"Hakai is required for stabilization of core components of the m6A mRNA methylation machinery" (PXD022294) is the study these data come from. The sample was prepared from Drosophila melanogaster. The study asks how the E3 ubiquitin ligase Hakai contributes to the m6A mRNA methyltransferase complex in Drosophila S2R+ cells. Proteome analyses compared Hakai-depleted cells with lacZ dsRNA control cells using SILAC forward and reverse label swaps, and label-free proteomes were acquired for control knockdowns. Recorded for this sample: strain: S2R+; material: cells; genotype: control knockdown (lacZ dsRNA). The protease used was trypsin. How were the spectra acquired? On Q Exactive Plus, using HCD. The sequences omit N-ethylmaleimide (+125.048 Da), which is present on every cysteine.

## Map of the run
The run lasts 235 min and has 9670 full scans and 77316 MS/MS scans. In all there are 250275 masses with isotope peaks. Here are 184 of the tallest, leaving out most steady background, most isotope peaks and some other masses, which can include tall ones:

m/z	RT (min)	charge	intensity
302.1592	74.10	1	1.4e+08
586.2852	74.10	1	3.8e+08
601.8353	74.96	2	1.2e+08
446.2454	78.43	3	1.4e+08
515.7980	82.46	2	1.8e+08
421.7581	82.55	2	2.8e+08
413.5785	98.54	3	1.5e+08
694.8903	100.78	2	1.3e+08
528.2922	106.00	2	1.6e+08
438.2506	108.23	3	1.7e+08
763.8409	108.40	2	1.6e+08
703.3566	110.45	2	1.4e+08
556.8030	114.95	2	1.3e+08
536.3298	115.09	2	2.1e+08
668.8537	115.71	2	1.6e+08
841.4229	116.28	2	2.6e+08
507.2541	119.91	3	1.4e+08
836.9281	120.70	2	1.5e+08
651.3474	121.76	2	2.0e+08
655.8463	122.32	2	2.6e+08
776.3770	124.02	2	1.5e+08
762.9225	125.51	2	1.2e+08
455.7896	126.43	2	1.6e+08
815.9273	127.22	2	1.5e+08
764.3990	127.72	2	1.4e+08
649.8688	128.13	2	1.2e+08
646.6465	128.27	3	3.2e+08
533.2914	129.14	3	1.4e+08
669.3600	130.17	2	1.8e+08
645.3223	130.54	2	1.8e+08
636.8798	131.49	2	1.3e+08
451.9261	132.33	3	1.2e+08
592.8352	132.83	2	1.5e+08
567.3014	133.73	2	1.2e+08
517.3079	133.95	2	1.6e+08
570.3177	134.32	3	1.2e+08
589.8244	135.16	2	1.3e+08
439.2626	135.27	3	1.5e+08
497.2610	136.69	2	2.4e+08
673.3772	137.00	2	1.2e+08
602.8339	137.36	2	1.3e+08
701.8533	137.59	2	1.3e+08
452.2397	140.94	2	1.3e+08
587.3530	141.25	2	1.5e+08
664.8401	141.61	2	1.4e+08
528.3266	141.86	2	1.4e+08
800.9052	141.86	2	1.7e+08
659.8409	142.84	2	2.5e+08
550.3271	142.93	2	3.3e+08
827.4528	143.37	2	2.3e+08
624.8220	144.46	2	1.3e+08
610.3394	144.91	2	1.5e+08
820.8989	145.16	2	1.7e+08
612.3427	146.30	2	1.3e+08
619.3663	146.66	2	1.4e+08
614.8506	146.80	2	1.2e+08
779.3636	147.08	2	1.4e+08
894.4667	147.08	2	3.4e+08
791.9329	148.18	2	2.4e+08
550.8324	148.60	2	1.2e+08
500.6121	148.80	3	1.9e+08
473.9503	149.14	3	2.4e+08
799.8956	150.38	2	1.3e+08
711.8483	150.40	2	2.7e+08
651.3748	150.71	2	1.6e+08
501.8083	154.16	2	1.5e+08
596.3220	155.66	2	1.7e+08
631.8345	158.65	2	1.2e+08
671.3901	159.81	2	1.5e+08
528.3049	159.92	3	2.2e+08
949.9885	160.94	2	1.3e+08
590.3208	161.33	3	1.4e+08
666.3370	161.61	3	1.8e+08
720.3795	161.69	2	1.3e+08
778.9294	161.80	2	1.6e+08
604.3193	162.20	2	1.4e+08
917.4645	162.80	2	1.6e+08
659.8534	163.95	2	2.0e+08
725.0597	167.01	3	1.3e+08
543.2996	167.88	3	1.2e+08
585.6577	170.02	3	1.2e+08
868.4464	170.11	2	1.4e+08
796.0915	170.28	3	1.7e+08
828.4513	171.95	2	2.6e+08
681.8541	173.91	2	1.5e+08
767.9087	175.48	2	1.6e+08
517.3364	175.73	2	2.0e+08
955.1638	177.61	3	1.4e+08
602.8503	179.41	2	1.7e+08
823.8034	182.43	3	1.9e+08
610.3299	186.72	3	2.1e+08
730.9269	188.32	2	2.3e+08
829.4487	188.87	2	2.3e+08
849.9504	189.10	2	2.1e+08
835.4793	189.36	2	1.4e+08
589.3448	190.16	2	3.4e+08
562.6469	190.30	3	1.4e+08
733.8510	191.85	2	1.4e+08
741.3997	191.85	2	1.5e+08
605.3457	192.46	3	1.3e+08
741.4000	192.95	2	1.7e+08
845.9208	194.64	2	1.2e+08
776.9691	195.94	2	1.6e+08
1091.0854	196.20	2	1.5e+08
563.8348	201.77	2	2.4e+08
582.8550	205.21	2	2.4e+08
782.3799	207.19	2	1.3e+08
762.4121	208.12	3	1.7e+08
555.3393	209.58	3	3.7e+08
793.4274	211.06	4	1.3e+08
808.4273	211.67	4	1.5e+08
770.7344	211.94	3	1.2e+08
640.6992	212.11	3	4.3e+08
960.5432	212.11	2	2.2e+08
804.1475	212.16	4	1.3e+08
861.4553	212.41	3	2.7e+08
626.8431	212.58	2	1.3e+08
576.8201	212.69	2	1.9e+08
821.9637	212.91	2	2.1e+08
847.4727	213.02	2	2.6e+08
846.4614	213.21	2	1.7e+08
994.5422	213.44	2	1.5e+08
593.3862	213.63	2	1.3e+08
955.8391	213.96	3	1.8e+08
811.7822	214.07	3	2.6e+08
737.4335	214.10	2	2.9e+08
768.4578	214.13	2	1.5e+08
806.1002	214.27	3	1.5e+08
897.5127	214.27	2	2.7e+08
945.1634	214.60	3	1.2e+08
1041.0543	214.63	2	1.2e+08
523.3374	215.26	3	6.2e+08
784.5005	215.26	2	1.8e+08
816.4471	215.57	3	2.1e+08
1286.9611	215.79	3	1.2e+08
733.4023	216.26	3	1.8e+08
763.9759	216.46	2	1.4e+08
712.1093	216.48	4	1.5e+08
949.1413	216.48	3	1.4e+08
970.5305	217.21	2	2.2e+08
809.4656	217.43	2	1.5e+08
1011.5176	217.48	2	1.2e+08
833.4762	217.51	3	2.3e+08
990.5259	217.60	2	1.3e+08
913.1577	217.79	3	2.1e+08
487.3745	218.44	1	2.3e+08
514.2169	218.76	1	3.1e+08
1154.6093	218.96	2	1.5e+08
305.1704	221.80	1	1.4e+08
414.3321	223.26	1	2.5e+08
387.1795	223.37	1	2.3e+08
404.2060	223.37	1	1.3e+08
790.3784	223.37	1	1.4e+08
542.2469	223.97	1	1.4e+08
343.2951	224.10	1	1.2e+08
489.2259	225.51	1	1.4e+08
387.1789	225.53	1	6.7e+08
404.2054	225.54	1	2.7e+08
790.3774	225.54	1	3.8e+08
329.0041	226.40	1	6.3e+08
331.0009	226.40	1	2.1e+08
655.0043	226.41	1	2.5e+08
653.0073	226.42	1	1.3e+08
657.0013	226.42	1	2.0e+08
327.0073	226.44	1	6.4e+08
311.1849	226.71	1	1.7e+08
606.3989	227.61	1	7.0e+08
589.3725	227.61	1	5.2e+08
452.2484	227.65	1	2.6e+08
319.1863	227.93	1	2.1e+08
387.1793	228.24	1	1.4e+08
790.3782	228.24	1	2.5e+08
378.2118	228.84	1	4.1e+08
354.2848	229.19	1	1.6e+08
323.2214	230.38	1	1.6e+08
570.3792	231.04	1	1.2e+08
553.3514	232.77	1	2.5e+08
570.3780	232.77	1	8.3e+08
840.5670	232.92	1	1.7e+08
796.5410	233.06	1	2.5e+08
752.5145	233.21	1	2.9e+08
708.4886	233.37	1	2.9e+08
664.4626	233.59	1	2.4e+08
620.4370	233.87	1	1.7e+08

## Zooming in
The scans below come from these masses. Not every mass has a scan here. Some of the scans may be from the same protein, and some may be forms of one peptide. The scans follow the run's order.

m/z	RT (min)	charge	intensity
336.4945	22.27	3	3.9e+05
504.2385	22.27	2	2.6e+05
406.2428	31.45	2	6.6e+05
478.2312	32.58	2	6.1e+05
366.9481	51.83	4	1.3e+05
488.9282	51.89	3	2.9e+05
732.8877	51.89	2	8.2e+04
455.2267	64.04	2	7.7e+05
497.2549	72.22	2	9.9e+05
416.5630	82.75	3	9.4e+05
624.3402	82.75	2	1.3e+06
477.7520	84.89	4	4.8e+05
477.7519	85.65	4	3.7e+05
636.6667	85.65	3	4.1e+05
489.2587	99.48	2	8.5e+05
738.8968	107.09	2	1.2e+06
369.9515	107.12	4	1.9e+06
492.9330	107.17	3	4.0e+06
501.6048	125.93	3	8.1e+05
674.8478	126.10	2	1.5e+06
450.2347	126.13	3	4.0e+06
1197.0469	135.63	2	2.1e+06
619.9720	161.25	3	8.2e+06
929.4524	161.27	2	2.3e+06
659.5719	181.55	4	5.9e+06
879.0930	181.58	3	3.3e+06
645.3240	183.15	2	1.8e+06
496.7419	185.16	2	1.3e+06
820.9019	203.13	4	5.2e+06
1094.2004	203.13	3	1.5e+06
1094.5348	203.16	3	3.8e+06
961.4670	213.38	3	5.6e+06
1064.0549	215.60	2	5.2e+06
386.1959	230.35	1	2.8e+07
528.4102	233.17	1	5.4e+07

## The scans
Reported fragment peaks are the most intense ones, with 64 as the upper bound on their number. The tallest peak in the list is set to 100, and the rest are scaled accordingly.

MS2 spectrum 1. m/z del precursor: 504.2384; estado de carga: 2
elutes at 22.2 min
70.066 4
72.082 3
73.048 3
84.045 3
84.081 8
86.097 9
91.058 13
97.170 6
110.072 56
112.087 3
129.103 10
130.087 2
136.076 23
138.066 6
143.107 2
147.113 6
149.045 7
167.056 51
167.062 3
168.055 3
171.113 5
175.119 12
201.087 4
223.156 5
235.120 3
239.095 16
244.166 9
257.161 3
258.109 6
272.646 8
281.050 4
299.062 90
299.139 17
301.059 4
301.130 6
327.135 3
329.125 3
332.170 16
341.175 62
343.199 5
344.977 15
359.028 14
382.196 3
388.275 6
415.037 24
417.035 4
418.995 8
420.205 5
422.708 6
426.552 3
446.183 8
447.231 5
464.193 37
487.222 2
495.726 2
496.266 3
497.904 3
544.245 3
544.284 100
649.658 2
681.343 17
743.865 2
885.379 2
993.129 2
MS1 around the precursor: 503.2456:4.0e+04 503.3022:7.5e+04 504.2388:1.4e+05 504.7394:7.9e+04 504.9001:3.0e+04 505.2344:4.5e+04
Peptide: YYHPSNAR, 0.99
Assignments: 70.066 immonium P, 110.072 immonium H, 112.087 immonium R-NH3, 136.076 immonium Y, 175.119 y1, 235.120 int HP, 272.646 y5^2, 299.139 a2, 301.130 int YH, 327.135 b2, 332.170 y6-H2O^2, 341.175 y6^2, 422.708 y7^2, 446.183 b3-H2O, 447.231 y4, 464.193 b3, 495.726 prec-NH3^2, 544.284 y5, 681.343 y6

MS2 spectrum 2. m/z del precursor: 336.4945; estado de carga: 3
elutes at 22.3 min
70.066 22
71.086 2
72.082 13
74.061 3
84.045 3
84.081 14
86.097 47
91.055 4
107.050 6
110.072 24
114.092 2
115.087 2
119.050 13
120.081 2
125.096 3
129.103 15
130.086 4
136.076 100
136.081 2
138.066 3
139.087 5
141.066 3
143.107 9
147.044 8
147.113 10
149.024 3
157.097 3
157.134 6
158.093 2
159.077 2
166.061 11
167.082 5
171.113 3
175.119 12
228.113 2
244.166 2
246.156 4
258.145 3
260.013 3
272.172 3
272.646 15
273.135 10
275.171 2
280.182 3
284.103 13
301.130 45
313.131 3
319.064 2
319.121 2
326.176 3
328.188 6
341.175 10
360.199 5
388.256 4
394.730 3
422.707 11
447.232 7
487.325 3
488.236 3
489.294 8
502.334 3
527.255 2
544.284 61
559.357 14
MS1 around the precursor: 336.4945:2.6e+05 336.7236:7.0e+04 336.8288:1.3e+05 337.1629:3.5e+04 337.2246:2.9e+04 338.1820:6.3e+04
Same neutral mass as scan 1, at another charge and at about the same time. Recurring here: scan 1's y1, y4, y5, y5^2, y6^2 and y7^2.
Peptide: YYHPSNAR, 0.99
Assignments: 70.066 immonium P, 110.072 immonium H, 136.076 immonium Y, 158.093 y1-NH3, 175.119 y1, 246.156 y2, 272.646 y5^2, 273.135 int YH-CO, 301.130 int YH, 341.175 y6^2, 360.199 y3, 422.707 y7^2, 447.232 y4, 527.255 y5-NH3, 544.284 y5

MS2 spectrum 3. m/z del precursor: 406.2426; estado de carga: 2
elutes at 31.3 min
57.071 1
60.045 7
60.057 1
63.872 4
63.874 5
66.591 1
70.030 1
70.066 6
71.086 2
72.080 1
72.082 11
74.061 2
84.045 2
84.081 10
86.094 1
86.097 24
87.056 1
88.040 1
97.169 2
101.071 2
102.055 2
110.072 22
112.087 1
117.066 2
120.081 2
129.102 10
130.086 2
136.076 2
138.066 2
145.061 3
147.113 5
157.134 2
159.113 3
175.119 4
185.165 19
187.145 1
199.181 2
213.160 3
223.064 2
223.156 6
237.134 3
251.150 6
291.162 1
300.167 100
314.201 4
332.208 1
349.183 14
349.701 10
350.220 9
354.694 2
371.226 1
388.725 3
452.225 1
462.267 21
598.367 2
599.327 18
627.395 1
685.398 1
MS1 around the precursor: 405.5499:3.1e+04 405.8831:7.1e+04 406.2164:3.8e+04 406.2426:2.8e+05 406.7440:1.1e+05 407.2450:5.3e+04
Peptide: LVHISSR, 0.99
Assignments: 60.045 immonium S, 72.082 immonium V, 86.097 immonium L/I, 110.072 immonium H, 112.087 immonium R-NH3, 175.119 y1, 185.165 a2, 213.160 b2, 223.156 int HI-CO, 237.134 int VH, 251.150 int HI, 291.162 y5-H2O^2, 300.167 y5^2, 332.208 b3-H2O, 349.183 y3, 349.701 y6^2, 350.220 b3, 462.267 y4, 599.327 y5

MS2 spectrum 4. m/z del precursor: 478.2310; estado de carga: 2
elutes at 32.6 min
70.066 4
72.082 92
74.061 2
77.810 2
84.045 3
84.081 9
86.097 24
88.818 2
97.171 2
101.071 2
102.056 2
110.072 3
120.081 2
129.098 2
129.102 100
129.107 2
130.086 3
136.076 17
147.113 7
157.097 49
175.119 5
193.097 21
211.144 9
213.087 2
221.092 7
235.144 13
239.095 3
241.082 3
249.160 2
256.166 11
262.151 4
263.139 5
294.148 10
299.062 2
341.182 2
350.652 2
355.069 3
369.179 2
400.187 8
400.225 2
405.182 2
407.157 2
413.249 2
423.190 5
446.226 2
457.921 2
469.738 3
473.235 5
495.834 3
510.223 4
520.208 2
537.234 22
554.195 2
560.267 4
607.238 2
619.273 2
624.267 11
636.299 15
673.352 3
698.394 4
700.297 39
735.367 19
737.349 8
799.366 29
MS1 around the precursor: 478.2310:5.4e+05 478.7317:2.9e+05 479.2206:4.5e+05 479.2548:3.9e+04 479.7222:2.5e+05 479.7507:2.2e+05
Peptide: GVVYNEM[Oxidation]K, 0.99
Assignments: 72.082 immonium V, 84.045 immonium E-H2O, 84.081 immonium K-NH3, 102.056 immonium E, 129.102 a2, 130.086 y1-NH3, 136.076 immonium Y, 147.113 y1, 157.097 b2, 235.144 int VY-CO, 256.166 b3, 263.139 int VY, 294.148 y2, 350.652 y5^2, 400.187 y6^2, 405.182 y3-H2O, 407.157 int YNE, 423.190 y3, 473.235 y4-CH4SO, 520.208 y4-NH3, 537.234 y4, 554.195 int YNEM[Oxidation], 636.299 y5-CH4SO, 700.297 y5, 735.367 y6-CH4SO, 799.366 y6

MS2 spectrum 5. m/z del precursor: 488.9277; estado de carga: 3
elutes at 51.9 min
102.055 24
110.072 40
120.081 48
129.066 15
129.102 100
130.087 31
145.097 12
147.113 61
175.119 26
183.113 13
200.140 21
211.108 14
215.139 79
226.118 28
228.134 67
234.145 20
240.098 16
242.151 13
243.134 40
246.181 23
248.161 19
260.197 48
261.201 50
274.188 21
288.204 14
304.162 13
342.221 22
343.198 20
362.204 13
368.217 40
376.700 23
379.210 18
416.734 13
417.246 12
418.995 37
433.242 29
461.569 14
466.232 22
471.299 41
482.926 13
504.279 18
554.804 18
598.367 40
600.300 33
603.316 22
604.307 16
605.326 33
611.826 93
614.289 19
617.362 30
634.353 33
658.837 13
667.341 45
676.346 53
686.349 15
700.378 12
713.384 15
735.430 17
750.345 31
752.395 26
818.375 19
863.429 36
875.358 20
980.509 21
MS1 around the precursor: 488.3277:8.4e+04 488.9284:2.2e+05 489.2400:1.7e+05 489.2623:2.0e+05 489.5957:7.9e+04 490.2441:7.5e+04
Peptide: LENKDIFDKQSK, 0.99
Assignments: 102.055 immonium E, 120.081 immonium F, 129.102 y1-H2O, 130.087 y1-NH3, 147.113 y1, 215.139 a2, 234.145 y2, 243.134 b2, 362.204 y3, 376.700 y6^2, 433.242 y7^2, 482.926 prec-H2O^3, 504.279 int KDIF, 554.804 y9^2, 600.300 b5, 603.316 y10-NH3^2, 605.326 y5, 611.826 y10^2, 667.341 y11-H2O^2, 676.346 y11^2, 713.384 b6, 752.395 y6, 980.509 y8

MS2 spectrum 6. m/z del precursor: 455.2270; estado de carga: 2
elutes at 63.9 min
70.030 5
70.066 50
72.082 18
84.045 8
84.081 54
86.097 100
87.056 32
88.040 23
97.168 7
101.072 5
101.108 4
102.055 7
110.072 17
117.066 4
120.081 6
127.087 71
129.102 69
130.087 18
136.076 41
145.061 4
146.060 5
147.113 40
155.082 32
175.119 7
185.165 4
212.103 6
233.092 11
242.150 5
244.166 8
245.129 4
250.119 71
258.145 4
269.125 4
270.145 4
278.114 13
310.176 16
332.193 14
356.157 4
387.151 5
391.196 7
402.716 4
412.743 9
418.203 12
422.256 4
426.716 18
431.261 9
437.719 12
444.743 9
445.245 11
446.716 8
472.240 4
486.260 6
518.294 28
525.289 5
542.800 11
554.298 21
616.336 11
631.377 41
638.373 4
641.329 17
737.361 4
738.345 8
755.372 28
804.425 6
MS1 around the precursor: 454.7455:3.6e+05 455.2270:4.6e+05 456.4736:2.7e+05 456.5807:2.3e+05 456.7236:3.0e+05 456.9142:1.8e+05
Peptide: GPNSPFYK, 0.99
Assignments: 70.066 immonium P, 84.081 immonium K-NH3, 87.056 immonium N, 101.108 immonium K, 120.081 immonium F, 127.087 a2, 129.102 y1-H2O, 130.087 y1-NH3, 136.076 immonium Y, 147.113 y1, 155.082 b2, 269.125 b3, 310.176 y2, 356.157 b4, 418.203 y7-NH3^2, 426.716 y7^2, 446.716 prec-NH3^2, 554.298 y4, 641.329 y5, 737.361 y6-H2O, 738.345 y6-NH3, 755.372 y6

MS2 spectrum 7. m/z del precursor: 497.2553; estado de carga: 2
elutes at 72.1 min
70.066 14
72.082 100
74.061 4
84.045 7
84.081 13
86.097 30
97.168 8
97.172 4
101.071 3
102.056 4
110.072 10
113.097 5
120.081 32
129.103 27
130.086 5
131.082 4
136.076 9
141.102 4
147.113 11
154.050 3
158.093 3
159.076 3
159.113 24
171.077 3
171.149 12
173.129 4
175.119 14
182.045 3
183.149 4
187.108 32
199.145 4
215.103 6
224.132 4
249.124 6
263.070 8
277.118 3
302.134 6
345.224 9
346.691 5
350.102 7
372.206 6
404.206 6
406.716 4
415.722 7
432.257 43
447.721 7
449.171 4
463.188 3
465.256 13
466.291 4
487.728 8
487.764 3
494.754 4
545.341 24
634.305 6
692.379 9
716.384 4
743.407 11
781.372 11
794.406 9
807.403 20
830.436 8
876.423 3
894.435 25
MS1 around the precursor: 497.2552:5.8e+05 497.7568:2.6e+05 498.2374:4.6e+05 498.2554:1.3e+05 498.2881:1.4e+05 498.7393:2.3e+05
Peptide: VSDM[Oxidation]ISGLR, 0.99
Assignments: 72.082 immonium V, 86.097 immonium L/I, 158.093 y1-NH3, 159.113 a2, 175.119 y1, 187.108 b2, 263.070 int DM[Oxidation], 302.134 b3, 345.224 y3, 346.691 y6^2, 350.102 int SDM[Oxidation], 372.206 y7-CH4SO^2, 404.206 y7^2, 415.722 y8-CH4SO^2, 432.257 y4, 447.721 y8^2, 449.171 b4, 463.188 int SDM[Oxidation]I, 465.256 prec-CH4SO^2, 545.341 y5, 692.379 y6, 743.407 y7-CH4SO, 807.403 y7, 830.436 y8-CH4SO, 876.423 y8-H2O, 894.435 y8

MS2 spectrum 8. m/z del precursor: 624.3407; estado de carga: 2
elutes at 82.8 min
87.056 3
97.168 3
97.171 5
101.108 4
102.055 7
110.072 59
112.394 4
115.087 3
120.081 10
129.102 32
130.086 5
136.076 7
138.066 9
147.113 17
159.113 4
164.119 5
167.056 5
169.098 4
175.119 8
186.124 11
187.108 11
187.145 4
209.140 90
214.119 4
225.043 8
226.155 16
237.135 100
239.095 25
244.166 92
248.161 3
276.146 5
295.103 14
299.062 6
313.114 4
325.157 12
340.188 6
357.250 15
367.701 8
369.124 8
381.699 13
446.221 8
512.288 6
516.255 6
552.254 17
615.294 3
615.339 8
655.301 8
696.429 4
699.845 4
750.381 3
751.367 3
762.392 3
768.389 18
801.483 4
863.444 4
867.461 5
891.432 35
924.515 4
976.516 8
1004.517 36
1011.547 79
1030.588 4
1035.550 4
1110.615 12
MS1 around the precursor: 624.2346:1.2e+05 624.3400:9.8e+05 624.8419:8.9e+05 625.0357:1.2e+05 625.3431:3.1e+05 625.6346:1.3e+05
Peptide: HVSGGNPLEIPK, 0.99
Assignments: 87.056 immonium N, 101.108 immonium K, 102.055 immonium E, 110.072 immonium H, 129.102 y1-H2O, 130.086 y1-NH3, 147.113 y1, 159.113 int VS-CO, 169.098 int VS-H2O, 187.108 int VS, 209.140 a2, 226.155 y2-H2O, 237.135 b2, 244.166 y2, 325.157 b7^2, 340.188 int PLE, 357.250 y3, 381.699 b8^2, 446.221 b9^2, 552.254 b6, 615.339 prec-H2O^2, 696.429 y6, 762.392 b8, 891.432 b9, 924.515 y9, 976.516 a10, 1004.517 b10, 1011.547 y10, 1110.615 y11

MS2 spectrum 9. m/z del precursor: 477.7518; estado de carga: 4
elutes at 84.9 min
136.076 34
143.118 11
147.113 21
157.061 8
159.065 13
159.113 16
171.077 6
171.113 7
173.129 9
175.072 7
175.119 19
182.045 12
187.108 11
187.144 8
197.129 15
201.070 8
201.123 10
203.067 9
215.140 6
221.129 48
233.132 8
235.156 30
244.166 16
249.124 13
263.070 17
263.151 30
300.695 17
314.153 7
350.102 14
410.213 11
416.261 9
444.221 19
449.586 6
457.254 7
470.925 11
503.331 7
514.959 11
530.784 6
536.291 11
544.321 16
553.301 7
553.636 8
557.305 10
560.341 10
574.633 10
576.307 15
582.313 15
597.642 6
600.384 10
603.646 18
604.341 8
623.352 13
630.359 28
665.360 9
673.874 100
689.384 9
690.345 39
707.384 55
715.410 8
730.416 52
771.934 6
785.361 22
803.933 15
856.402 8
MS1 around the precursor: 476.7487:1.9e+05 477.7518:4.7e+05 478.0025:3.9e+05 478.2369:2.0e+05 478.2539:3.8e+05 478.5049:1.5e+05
Peptide: VSDM[Oxidation]ISGLRESISQNKK, 0.99
Assignments: 147.113 y1, 159.113 a2, 187.108 b2, 350.102 int SDM[Oxidation], 449.586 y12^3, 536.291 y14^3, 574.633 y15^3, 603.646 y16^3, 604.341 y5, 630.359 y11^2, 665.360 y12-NH3^2, 673.874 y12^2, 730.416 y13^2, 771.934 y14-CH4SO^2, 803.933 y14^2

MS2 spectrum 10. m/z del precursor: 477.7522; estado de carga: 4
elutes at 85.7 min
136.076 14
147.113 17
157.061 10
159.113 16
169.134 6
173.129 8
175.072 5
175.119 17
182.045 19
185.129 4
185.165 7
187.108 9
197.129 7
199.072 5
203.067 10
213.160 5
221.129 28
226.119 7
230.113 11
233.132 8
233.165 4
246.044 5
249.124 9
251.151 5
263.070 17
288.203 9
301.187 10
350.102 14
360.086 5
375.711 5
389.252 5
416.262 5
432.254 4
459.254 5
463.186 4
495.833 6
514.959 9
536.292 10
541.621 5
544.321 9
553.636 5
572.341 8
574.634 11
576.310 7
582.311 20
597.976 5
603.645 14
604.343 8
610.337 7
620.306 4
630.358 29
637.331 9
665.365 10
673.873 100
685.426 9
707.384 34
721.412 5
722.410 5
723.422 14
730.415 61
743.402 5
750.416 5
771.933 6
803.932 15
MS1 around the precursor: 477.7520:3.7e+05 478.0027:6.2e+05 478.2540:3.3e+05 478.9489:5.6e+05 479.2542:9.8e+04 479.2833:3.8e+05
Same precursor as scan 9. Shared peaks include scan 9's y5, y11^2, y12^2, y13^2, y14^2, y14^3, y15^3 and y16^3.
Peptide: VSDM[Oxidation]ISGLRESISQNKK, 0.99
Assignments: 147.113 y1, 159.113 a2, 175.072 int SD-CO, 187.108 b2, 203.067 int SD, 263.070 int DM[Oxidation], 350.102 int SDM[Oxidation], 389.252 y3, 463.186 int SDM[Oxidation]I, 536.292 y14^3, 574.634 y15^3, 603.645 y16^3, 604.343 y5, 630.358 y11^2, 665.365 y12-NH3^2, 673.873 y12^2, 721.412 y13-H2O^2, 730.415 y13^2, 771.933 y14-CH4SO^2, 803.932 y14^2

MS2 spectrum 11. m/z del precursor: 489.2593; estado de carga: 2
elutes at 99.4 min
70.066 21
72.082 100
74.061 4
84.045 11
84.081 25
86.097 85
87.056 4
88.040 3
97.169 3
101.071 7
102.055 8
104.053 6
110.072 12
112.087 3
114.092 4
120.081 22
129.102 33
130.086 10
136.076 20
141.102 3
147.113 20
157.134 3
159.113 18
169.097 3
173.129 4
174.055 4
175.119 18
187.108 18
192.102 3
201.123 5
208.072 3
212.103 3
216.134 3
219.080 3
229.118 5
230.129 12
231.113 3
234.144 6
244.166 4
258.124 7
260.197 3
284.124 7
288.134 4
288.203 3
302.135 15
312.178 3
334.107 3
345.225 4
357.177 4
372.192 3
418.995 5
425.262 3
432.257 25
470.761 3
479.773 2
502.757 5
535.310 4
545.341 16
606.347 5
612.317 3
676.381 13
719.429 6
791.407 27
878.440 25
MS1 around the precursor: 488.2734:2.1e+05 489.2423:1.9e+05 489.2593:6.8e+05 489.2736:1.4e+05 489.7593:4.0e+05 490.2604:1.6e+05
Compared with scan 7, this peptide measures about 15.99 Da lighter. The peaks in common include scan 7's b2, b3, y1, y3, y4 and y5. Moved by the same mass: that scan's y6 to 676.381, y7 to 791.407, y8 to 878.440.
Peptide: VSDMISGLR, 0.99
Assignments: 72.082 immonium V, 86.097 immonium L/I, 88.040 immonium D, 104.053 immonium M, 112.087 immonium R-NH3, 159.113 a2, 169.097 b2-H2O, 173.129 int IS-CO, 175.119 y1, 187.108 b2, 201.123 int IS, 284.124 b3-H2O, 288.203 y2, 302.135 b3, 334.107 int SDM, 345.225 y3, 432.257 y4, 545.341 y5, 676.381 y6, 791.407 y7, 878.440 y8

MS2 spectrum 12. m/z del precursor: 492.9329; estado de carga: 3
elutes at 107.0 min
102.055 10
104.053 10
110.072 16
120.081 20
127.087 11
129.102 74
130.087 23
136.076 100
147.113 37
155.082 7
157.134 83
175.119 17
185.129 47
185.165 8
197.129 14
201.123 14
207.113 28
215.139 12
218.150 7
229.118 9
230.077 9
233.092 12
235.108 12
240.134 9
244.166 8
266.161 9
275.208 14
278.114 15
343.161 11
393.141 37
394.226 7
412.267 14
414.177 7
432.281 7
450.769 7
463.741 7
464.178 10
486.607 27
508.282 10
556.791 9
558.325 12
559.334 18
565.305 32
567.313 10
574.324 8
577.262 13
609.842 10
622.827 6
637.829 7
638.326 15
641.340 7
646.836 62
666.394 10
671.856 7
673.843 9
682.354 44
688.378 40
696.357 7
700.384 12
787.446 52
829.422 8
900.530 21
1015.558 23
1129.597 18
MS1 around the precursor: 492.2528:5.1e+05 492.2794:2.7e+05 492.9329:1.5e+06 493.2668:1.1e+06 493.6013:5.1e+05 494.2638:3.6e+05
Peptide: LAYNDLVEFHKK, 0.99
Assignments: 102.055 immonium E, 110.072 immonium H, 120.081 immonium F, 129.102 y1-H2O, 130.087 y1-NH3, 136.076 immonium Y, 147.113 y1, 157.134 a2, 185.129 b2, 201.123 int DL-CO, 207.113 int AY-CO, 229.118 int DL, 230.077 int ND, 235.108 int AY, 266.161 int HK, 275.208 y2, 278.114 int YN, 343.161 int NDL, 393.141 int YND, 394.226 y6^2, 412.267 y3, 414.177 int EFH, 450.769 y7^2, 464.178 int AYND, 508.282 y8^2, 556.791 y9-NH3^2, 559.334 y4, 565.305 y9^2, 577.262 b5, 637.829 y10-H2O^2, 638.326 y10-NH3^2, 646.836 y10^2, 673.843 y11-NH3^2, 682.354 y11^2, 688.378 y5, 787.446 y6, 900.530 y7, 1015.558 y8, 1129.597 y9

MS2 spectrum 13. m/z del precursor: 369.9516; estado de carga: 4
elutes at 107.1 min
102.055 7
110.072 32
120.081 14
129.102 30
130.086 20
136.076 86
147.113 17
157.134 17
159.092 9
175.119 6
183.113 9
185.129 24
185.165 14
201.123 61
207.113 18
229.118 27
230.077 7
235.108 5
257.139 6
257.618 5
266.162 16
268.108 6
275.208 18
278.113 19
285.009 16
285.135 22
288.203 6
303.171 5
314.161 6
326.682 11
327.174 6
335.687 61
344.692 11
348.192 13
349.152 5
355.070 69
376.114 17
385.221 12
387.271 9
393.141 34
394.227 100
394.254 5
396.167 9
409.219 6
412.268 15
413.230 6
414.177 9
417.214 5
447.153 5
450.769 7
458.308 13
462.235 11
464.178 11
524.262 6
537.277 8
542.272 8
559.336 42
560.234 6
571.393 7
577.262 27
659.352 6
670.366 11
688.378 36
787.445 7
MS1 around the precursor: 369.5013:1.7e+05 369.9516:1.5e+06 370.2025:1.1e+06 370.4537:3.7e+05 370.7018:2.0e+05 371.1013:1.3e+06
Same neutral mass as scan 12, in a different charge state and at about the same time. The peaks in common include that scan's y1, y2, y3, y4, y5, y6, y6^2 and y7^2.
Peptide: LAYNDLVEFHKK, 0.99
Assignments: 102.055 immonium E, 110.072 immonium H, 120.081 immonium F, 129.102 y1-H2O, 130.086 y1-NH3, 136.076 immonium Y, 147.113 y1, 157.134 a2, 185.129 b2, 201.123 int DL-CO, 207.113 int AY-CO, 229.118 int DL, 230.077 int ND, 235.108 int AY, 257.139 int FH-CO, 266.162 int HK, 275.208 y2, 278.113 int YN, 285.135 int FH, 335.687 y5-H2O^2, 344.692 y5^2, 348.192 b3, 349.152 int AYN, 385.221 y6-H2O^2, 393.141 int YND, 394.227 y6^2, 394.254 y3-H2O, 396.167 int EFH-H2O, 412.268 y3, 413.230 int FHK, 414.177 int EFH, 450.769 y7^2, 462.235 b4, 464.178 int AYND, 542.272 int EFHK, 559.336 y4, 560.234 b5-NH3, 577.262 b5, 670.366 y5-H2O, 688.378 y5, 787.445 y6

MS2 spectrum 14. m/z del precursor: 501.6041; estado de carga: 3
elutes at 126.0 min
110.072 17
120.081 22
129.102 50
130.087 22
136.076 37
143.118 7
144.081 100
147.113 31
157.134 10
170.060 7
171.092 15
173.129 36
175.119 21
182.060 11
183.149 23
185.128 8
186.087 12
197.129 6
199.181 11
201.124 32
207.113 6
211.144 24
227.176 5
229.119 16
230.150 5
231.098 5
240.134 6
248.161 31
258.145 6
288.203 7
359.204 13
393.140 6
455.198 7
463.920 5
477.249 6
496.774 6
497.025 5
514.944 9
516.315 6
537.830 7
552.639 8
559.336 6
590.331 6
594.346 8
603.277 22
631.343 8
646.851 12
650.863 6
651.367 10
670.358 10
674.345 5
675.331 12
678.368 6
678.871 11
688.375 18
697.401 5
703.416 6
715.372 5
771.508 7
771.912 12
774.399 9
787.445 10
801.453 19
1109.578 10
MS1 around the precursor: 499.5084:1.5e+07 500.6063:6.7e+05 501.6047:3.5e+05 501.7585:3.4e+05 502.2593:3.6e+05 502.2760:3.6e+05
Compared with scan 13, this peptide measures about 26.01 Da heavier. The peaks in common include that scan's y1, y4, y5 and y6. Moved by the same mass: that scan's b2 to 211.144, b5 to 603.277.
Peptide: [Delta:H(2)C(2)]-LAYNDLVEFHKK, 0.85
Assignments: 110.072 immonium H, 120.081 immonium F, 129.102 y1-H2O, 130.087 y1-NH3, 136.076 immonium Y, 147.113 y1, 183.149 a2, 211.144 b2, 393.140 int YND, 559.336 y4, 603.277 b5, 688.375 y5, 787.445 y6

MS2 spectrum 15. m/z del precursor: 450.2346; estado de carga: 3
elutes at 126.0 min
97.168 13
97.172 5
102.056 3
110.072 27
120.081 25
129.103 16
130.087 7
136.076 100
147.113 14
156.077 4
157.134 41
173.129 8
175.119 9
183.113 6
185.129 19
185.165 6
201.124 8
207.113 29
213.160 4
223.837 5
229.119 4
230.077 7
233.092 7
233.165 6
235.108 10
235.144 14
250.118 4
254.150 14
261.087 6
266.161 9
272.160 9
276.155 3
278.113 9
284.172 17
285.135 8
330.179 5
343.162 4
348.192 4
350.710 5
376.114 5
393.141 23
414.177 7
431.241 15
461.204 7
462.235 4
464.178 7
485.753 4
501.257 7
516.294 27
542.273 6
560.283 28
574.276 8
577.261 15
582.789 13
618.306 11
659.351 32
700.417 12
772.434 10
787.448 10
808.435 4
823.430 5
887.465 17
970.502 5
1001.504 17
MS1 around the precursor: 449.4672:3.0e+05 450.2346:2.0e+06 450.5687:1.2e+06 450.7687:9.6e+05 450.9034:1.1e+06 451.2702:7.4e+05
Against scan 12, this peptide measures about 128.09 Da lighter. Shared peaks include scan 12's b2, b5 and y1. Moved by the same mass, divided by the ion's charge: scan 12's y3 to 284.172 (y2 here), y4 to 431.241 (y3 here), y5 to 560.283 (y4 here), y6 to 659.351 (y5 here), y6^2 to 330.179 (y5^2 here).
Peptide: LAYNDLVEFHK, 0.99
Assignments: 102.056 immonium E, 110.072 immonium H, 120.081 immonium F, 129.103 y1-H2O, 130.087 y1-NH3, 136.076 immonium Y, 147.113 y1, 157.134 a2, 185.129 b2, 185.165 int LV-CO, 207.113 int AY-CO, 213.160 int LV, 229.119 int DL, 230.077 int ND, 235.108 int AY, 250.118 int YN-CO, 266.161 y2-H2O, 278.113 int YN, 284.172 y2, 285.135 int FH, 330.179 y5^2, 343.162 int NDL, 348.192 b3, 393.141 int YND, 414.177 int EFH, 431.241 y3, 462.235 b4, 464.178 int AYND, 501.257 y8^2, 542.273 y4-H2O, 560.283 y4, 574.276 y9-NH3^2, 577.261 b5, 582.789 y9^2, 618.306 y10^2, 659.351 y5, 772.434 y6, 887.465 y7, 1001.504 y8
Probably mixed in: ISALPFPR [z=2] - 175.119 y1, 201.124 b2, 272.160 b3, 516.294 y4, 700.417 y6, 787.448 y7

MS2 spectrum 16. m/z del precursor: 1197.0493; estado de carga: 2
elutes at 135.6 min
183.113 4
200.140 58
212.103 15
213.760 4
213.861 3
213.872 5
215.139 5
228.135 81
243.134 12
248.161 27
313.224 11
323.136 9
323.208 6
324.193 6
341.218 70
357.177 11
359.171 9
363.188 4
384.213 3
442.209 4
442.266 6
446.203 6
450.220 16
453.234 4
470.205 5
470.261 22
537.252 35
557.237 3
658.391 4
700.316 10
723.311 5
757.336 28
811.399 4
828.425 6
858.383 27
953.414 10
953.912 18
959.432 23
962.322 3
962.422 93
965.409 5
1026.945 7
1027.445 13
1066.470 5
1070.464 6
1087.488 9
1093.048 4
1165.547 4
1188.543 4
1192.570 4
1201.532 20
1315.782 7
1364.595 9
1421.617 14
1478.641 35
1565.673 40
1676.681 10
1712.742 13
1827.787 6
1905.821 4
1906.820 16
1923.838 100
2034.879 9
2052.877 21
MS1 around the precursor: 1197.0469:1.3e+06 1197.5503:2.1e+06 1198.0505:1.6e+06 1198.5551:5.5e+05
Peptide: NLIEPNFSGGYNQTTGYSSDTK, 0.99
Assignments: 200.140 a2, 212.103 int PN, 215.139 int IE-CO, 228.135 b2, 243.134 int IE, 248.161 y2, 313.224 a3, 323.208 b3-H2O, 324.193 b3-NH3, 341.218 b3, 359.171 int PNF, 363.188 y3, 442.266 a4, 446.203 int PNFS, 450.220 y4, 453.234 b4-NH3, 470.261 b4, 537.252 y5, 700.316 y6, 757.336 y7, 811.399 b7-NH3, 828.425 b7, 858.383 y8, 953.414 y18-H2O^2, 953.912 y18-NH3^2, 959.432 y9, 962.422 y18^2, 1026.945 y19^2, 1027.445 y19^2 isotope, 1070.464 y10-NH3, 1087.488 y10, 1188.543 prec-NH3^2, 1192.570 b11, 1201.532 y11, 1364.595 y12, 1421.617 y13, 1478.641 y14, 1565.673 y15, 1712.742 y16, 1905.821 y18-H2O, 1906.820 y18-NH3, 1923.838 y18, 2034.879 y19-H2O, 2052.877 y19

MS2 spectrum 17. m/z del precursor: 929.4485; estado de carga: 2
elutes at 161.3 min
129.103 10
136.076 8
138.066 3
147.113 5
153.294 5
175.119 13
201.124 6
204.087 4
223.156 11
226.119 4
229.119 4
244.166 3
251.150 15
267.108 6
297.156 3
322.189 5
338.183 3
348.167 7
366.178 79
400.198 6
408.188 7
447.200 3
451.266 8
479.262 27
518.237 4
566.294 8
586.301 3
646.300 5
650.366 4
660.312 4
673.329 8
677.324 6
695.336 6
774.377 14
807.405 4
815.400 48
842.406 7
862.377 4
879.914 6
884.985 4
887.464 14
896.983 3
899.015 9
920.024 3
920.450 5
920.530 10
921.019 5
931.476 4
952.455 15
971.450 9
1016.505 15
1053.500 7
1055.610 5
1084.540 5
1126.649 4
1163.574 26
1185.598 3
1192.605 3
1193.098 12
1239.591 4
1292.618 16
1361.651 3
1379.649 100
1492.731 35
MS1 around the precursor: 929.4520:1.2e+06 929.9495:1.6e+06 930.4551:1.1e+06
Peptide: VEHISEFELTSYTFR, 0.90
Assignments: 136.076 immonium Y, 175.119 y1, 201.124 a2, 223.156 int HI-CO, 229.119 b2, 251.150 int HI, 267.108 int EH, 322.189 y2, 338.183 a3, 348.167 b3-H2O, 366.178 b3, 451.266 a4, 479.262 b4, 566.294 b5, 586.301 y4, 673.329 y5, 677.324 b6-H2O, 695.336 b6, 774.377 y6, 815.400 y13^2, 842.406 b7, 879.914 y14^2, 887.464 y7, 920.450 prec-H2O^2, 971.450 b8, 1016.505 y8, 1084.540 b9, 1163.574 y9, 1292.618 y10, 1361.651 y11-H2O, 1379.649 y11, 1492.731 y12

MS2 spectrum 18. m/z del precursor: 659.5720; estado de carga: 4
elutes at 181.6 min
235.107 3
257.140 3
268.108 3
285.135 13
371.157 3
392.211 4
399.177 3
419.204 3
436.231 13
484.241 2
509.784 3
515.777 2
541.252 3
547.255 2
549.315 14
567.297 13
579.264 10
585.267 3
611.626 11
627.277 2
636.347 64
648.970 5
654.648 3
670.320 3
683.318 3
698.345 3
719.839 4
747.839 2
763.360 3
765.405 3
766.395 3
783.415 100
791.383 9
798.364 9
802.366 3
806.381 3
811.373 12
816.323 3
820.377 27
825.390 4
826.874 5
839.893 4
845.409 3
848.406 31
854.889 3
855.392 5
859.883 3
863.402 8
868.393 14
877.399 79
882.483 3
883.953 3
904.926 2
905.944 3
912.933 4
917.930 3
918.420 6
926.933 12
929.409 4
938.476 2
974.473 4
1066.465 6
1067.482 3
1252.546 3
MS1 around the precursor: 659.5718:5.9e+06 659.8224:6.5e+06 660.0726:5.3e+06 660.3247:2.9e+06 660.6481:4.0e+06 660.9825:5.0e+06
Peptide: TGTELWHIDRNDSNNVFSINFR, 0.99
Assignments: 235.107 int FS, 371.157 b4-H2O, 392.211 y6^2, 419.204 y3-NH3, 436.231 y3, 484.241 b5-H2O, 547.255 b14^3, 549.315 y4, 585.267 b15^3, 636.347 y5, 670.320 b6-H2O, 719.839 b12^2, 763.360 b13^2, 765.405 y6-H2O, 766.395 y6-NH3, 783.415 y6, 811.373 b14-H2O^2, 820.377 b14^2, 825.390 b7, 845.409 y21^3, 868.393 b15-H2O^2, 877.399 b15^2, 882.483 y7, 905.944 y15^2, 917.930 b16-H2O^2, 918.420 b16-NH3^2, 926.933 b16^2, 938.476 b8, 974.473 y16^2

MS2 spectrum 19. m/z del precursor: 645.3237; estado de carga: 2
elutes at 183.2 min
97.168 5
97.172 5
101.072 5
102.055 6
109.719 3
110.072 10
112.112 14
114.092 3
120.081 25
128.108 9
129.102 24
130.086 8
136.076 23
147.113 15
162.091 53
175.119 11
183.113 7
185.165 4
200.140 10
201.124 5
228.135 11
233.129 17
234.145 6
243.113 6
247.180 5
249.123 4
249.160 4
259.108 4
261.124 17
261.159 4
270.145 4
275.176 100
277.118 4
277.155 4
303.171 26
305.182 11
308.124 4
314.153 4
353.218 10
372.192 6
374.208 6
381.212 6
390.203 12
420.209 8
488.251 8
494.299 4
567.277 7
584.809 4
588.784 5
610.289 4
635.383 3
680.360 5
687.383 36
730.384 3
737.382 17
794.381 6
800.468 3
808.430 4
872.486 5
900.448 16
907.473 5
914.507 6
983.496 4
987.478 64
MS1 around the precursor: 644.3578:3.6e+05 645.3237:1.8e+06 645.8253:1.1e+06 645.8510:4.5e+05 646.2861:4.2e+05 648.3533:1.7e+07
Peptide: [Delta:H(2)C(2)]-IYSYGLFDASK, 0.75
Assignments: 112.112 a1, 120.081 immonium F, 129.102 y1-H2O, 130.086 y1-NH3, 136.076 immonium Y, 147.113 y1, 234.145 y2, 261.159 int LF, 275.176 a2, 303.171 b2, 305.182 y3, 308.124 int SYG, 372.192 b3-H2O, 390.203 b3, 420.209 y4, 567.277 y5, 610.289 b5, 680.360 y6, 737.382 y7, 900.448 y8, 987.478 y9

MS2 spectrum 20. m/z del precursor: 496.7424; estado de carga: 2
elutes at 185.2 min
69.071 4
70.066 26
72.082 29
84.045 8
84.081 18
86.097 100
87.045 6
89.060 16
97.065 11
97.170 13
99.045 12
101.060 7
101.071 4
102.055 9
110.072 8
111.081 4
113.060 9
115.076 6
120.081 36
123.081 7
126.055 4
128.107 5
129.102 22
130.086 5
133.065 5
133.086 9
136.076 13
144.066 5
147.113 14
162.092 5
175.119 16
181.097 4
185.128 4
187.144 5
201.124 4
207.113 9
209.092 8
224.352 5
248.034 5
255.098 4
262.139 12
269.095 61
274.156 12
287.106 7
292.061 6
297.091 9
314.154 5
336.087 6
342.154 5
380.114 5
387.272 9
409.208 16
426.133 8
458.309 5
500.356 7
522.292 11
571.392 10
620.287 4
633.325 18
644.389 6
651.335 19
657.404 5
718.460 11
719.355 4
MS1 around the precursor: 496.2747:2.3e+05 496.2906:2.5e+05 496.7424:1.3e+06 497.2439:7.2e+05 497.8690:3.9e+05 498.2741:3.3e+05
Peptide: CIEIFDK, 0.99
Assignments: 84.045 immonium E-H2O, 84.081 immonium K-NH3, 86.097 immonium L/I, 102.055 immonium E, 120.081 immonium F, 129.102 y1-H2O, 130.086 y1-NH3, 147.113 y1, 262.139 y2, 314.154 a2, 409.208 y3, 522.292 y4, 633.325 y5-H2O, 651.335 y5

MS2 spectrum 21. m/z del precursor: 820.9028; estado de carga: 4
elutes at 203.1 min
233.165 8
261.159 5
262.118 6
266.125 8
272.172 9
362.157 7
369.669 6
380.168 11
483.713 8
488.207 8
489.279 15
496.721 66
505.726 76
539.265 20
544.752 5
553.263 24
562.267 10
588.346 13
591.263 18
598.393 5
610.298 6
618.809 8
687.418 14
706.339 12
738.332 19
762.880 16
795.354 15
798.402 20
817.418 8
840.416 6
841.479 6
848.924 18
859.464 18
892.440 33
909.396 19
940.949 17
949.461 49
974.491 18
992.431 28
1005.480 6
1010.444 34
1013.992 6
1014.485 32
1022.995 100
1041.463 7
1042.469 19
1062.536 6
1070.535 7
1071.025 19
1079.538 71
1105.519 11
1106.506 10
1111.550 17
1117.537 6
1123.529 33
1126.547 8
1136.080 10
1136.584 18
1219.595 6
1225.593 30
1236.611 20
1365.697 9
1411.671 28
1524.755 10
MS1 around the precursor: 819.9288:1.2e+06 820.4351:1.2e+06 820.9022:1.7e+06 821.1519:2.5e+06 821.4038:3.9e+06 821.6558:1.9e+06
Peptide: HQNPNFGNTLLFNSTALWNHDGDVVSNLR, 0.99
Assignments: 233.165 int LF-CO, 261.159 int LF, 262.118 int NF, 266.125 b2, 362.157 b3-H2O, 369.669 b6^2, 380.168 b3, 489.279 y4, 496.721 b9-H2O^2, 505.726 b9^2, 553.263 b10-H2O^2, 562.267 b10^2, 588.346 y5, 591.263 b5, 610.298 b11-NH3^2, 618.809 b11^2, 687.418 y6, 706.339 y12^2, 738.332 b6, 762.880 y13^2, 795.354 b7, 798.402 y14^2, 840.416 y15-NH3^2, 848.924 y15^2, 859.464 y8, 892.440 y16^2, 909.396 b8, 940.949 y17-NH3^2, 949.461 y17^2, 974.491 y9, 992.431 b9-H2O, 1010.444 b9, 1013.992 y18-H2O^2, 1014.485 y18-NH3^2, 1022.995 y18^2, 1070.535 y19-H2O^2, 1071.025 y19-NH3^2, 1079.538 y19^2, 1105.519 b10-H2O, 1106.506 b10-NH3, 1111.550 y10, 1123.529 b10, 1136.080 y20^2, 1136.584 y20^2 isotope, 1219.595 b11-NH3, 1225.593 y11, 1236.611 b11, 1411.671 y12, 1524.755 y13

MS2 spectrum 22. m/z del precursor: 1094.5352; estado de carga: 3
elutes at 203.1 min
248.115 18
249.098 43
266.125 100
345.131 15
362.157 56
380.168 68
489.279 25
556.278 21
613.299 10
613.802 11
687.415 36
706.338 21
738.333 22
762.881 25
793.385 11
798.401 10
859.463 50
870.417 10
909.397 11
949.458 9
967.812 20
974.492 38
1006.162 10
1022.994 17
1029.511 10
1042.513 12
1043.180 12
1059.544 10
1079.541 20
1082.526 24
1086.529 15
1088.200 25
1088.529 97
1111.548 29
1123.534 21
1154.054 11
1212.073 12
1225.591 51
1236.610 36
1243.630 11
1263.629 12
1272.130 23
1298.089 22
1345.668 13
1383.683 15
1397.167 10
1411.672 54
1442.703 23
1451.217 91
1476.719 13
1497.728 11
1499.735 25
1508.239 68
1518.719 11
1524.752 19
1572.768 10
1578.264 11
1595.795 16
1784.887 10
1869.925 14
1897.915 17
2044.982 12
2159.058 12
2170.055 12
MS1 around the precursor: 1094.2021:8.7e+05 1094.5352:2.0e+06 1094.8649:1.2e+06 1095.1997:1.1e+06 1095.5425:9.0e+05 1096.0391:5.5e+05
Peptide: HQNPNFGNTLLFNSTALWNHDGDVVSNLR selected as M+1, 0.99
Assignments: 248.115 b2-H2O, 249.098 b2-NH3, 266.125 b2, 362.157 b3-H2O, 380.168 b3, 489.279 y4, 556.278 y10^2, 613.299 y11^2, 613.802 y11^2 isotope, 687.415 y6, 706.338 y12^2, 738.333 b6, 762.881 y13^2, 798.401 y14^2, 859.463 y8, 870.417 b16-NH3^2, 909.397 b8, 949.458 y17^2, 967.812 y26^3, 974.492 y9, 1022.994 y18^2, 1079.541 y19^2, 1088.200 prec-H2O^3, 1088.529 prec-NH3^3, 1111.548 y10, 1123.534 b10, 1154.054 b20^2, 1225.591 y11, 1236.610 b11, 1243.630 y22^2, 1263.629 y23-NH3^2, 1272.130 y23^2, 1345.668 y24^2, 1383.683 b12, 1411.672 y12, 1442.703 y26-NH3^2, 1451.217 y26^2, 1497.728 b13, 1499.735 y27-NH3^2, 1508.239 y27^2, 1524.752 y13, 1595.795 y14, 1869.925 b17, 1897.915 y17, 2044.982 y18, 2170.055 b19

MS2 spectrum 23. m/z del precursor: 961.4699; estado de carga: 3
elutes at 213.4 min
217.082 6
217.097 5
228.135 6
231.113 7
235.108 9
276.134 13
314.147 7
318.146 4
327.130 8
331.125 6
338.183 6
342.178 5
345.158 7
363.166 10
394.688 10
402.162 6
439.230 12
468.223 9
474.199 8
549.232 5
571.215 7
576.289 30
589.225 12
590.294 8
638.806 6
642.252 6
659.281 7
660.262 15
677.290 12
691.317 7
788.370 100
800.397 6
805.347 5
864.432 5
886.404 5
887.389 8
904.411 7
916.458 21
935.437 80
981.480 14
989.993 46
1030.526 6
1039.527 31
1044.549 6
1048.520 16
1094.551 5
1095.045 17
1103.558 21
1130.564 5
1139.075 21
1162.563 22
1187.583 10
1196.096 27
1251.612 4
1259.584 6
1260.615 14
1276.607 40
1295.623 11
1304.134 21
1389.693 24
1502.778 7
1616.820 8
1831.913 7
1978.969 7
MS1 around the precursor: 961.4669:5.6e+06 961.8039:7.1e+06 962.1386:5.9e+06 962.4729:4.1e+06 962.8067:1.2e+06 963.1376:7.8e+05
Peptide: GAFSENAQVFSQNLLNNIFPDHTYR, 0.99
Assignments: 217.082 int SE, 217.097 int FS-H2O, 228.135 int QV, 235.108 int FS, 276.134 b3, 314.147 int NAQ, 331.125 int SEN, 338.183 y2, 342.178 int LNN, 345.158 b4-H2O, 363.166 b4, 394.688 y6^2, 402.162 int SENA, 439.230 y3, 468.223 y7^2, 474.199 b5-H2O, 576.289 y4, 589.225 b6-NH3, 638.806 y10^2, 659.281 b7-H2O, 660.262 b7-NH3, 677.290 b7, 691.317 y5, 788.370 y6, 800.397 y13-NH3^2, 805.347 b8, 864.432 y14-NH3^2, 886.404 b9-H2O, 887.389 b9-NH3, 904.411 b9, 916.458 y15^2, 935.437 y7, 981.480 y16-NH3^2, 989.993 y16^2, 1039.527 y17^2, 1048.520 y8, 1094.551 y18-H2O^2, 1095.045 y18-NH3^2, 1103.558 y18^2, 1130.564 y19-NH3^2, 1139.075 y19^2, 1162.563 y9, 1187.583 y20-NH3^2, 1196.096 y20^2, 1251.612 y21-H2O^2, 1259.584 y10-NH3, 1260.615 y21^2, 1276.607 y10, 1295.623 y22-NH3^2, 1304.134 y22^2, 1389.693 y11, 1502.778 y12, 1616.820 y13, 1831.913 y15, 1978.969 y16

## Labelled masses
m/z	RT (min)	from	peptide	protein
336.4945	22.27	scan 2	YYHPSNAR	CG3107
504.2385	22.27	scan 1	YYHPSNAR	CG3107
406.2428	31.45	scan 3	LVHISSR	CG3107
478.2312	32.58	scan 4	GVVYNEM[Oxidation]K	CG3107
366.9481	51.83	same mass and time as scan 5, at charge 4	LENKDIFDKQSK	CG3107
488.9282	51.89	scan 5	LENKDIFDKQSK	CG3107
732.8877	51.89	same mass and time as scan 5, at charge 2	LENKDIFDKQSK	CG3107
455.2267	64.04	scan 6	GPNSPFYK	CG3107
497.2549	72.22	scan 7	VSDM[Oxidation]ISGLR	CG3107
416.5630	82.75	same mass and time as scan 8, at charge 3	HVSGGNPLEIPK	CG3107
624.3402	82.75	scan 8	HVSGGNPLEIPK	CG3107
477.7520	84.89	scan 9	VSDM[Oxidation]ISGLRESISQNKK	CG3107
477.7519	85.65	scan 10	VSDM[Oxidation]ISGLRESISQNKK	CG3107
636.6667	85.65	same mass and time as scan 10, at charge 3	VSDM[Oxidation]ISGLRESISQNKK	CG3107
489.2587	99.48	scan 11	VSDMISGLR	CG3107
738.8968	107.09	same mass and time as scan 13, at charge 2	LAYNDLVEFHKK	CG3107
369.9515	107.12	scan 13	LAYNDLVEFHKK	CG3107
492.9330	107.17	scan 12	LAYNDLVEFHKK	CG3107
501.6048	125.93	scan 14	[Delta:H(2)C(2)]-LAYNDLVEFHKK	CG3107
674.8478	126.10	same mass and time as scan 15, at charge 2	LAYNDLVEFHK	CG3107
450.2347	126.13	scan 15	LAYNDLVEFHK	CG3107
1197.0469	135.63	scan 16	NLIEPNFSGGYNQTTGYSSDTK	CG3107
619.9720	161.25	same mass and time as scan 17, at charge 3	VEHISEFELTSYTFR	CG3107
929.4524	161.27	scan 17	VEHISEFELTSYTFR	CG3107
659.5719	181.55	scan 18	TGTELWHIDRNDSNNVFSINFR	CG3107
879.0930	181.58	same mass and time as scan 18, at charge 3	TGTELWHIDRNDSNNVFSINFR	CG3107
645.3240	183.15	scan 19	[Delta:H(2)C(2)]-IYSYGLFDASK (uncertain)	CG3107, if the peptide is right
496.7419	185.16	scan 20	CIEIFDK	CG3107
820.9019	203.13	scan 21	HQNPNFGNTLLFNSTALWNHDGDVVSNLR	CG3107
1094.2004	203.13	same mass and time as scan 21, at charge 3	HQNPNFGNTLLFNSTALWNHDGDVVSNLR	CG3107
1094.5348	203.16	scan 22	HQNPNFGNTLLFNSTALWNHDGDVVSNLR selected as M+1	CG3107
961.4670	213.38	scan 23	GAFSENAQVFSQNLLNNIFPDHTYR	CG3107
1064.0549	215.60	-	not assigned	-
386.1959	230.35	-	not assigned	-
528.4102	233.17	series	probably a PEG-type polymer or detergent, one of a series 44.026 Da apart in neutral mass	-

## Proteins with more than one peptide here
- Scans 1, 2, 3, 4, 5, 6, 7, 8, 9, 10, 11, 12, 13, 14, 15, 16, 17, 18, 20, 21, 22 and 23: 16 peptides of Presequence protease, mitochondrial (CG3107, Q9V9E3). These scans cover residues 78-92, 96-117, 208-219, 224-288, 333-339, 381-410, 429-435 and 463-508 of its 1034 residues. Scan 19 may belong here too.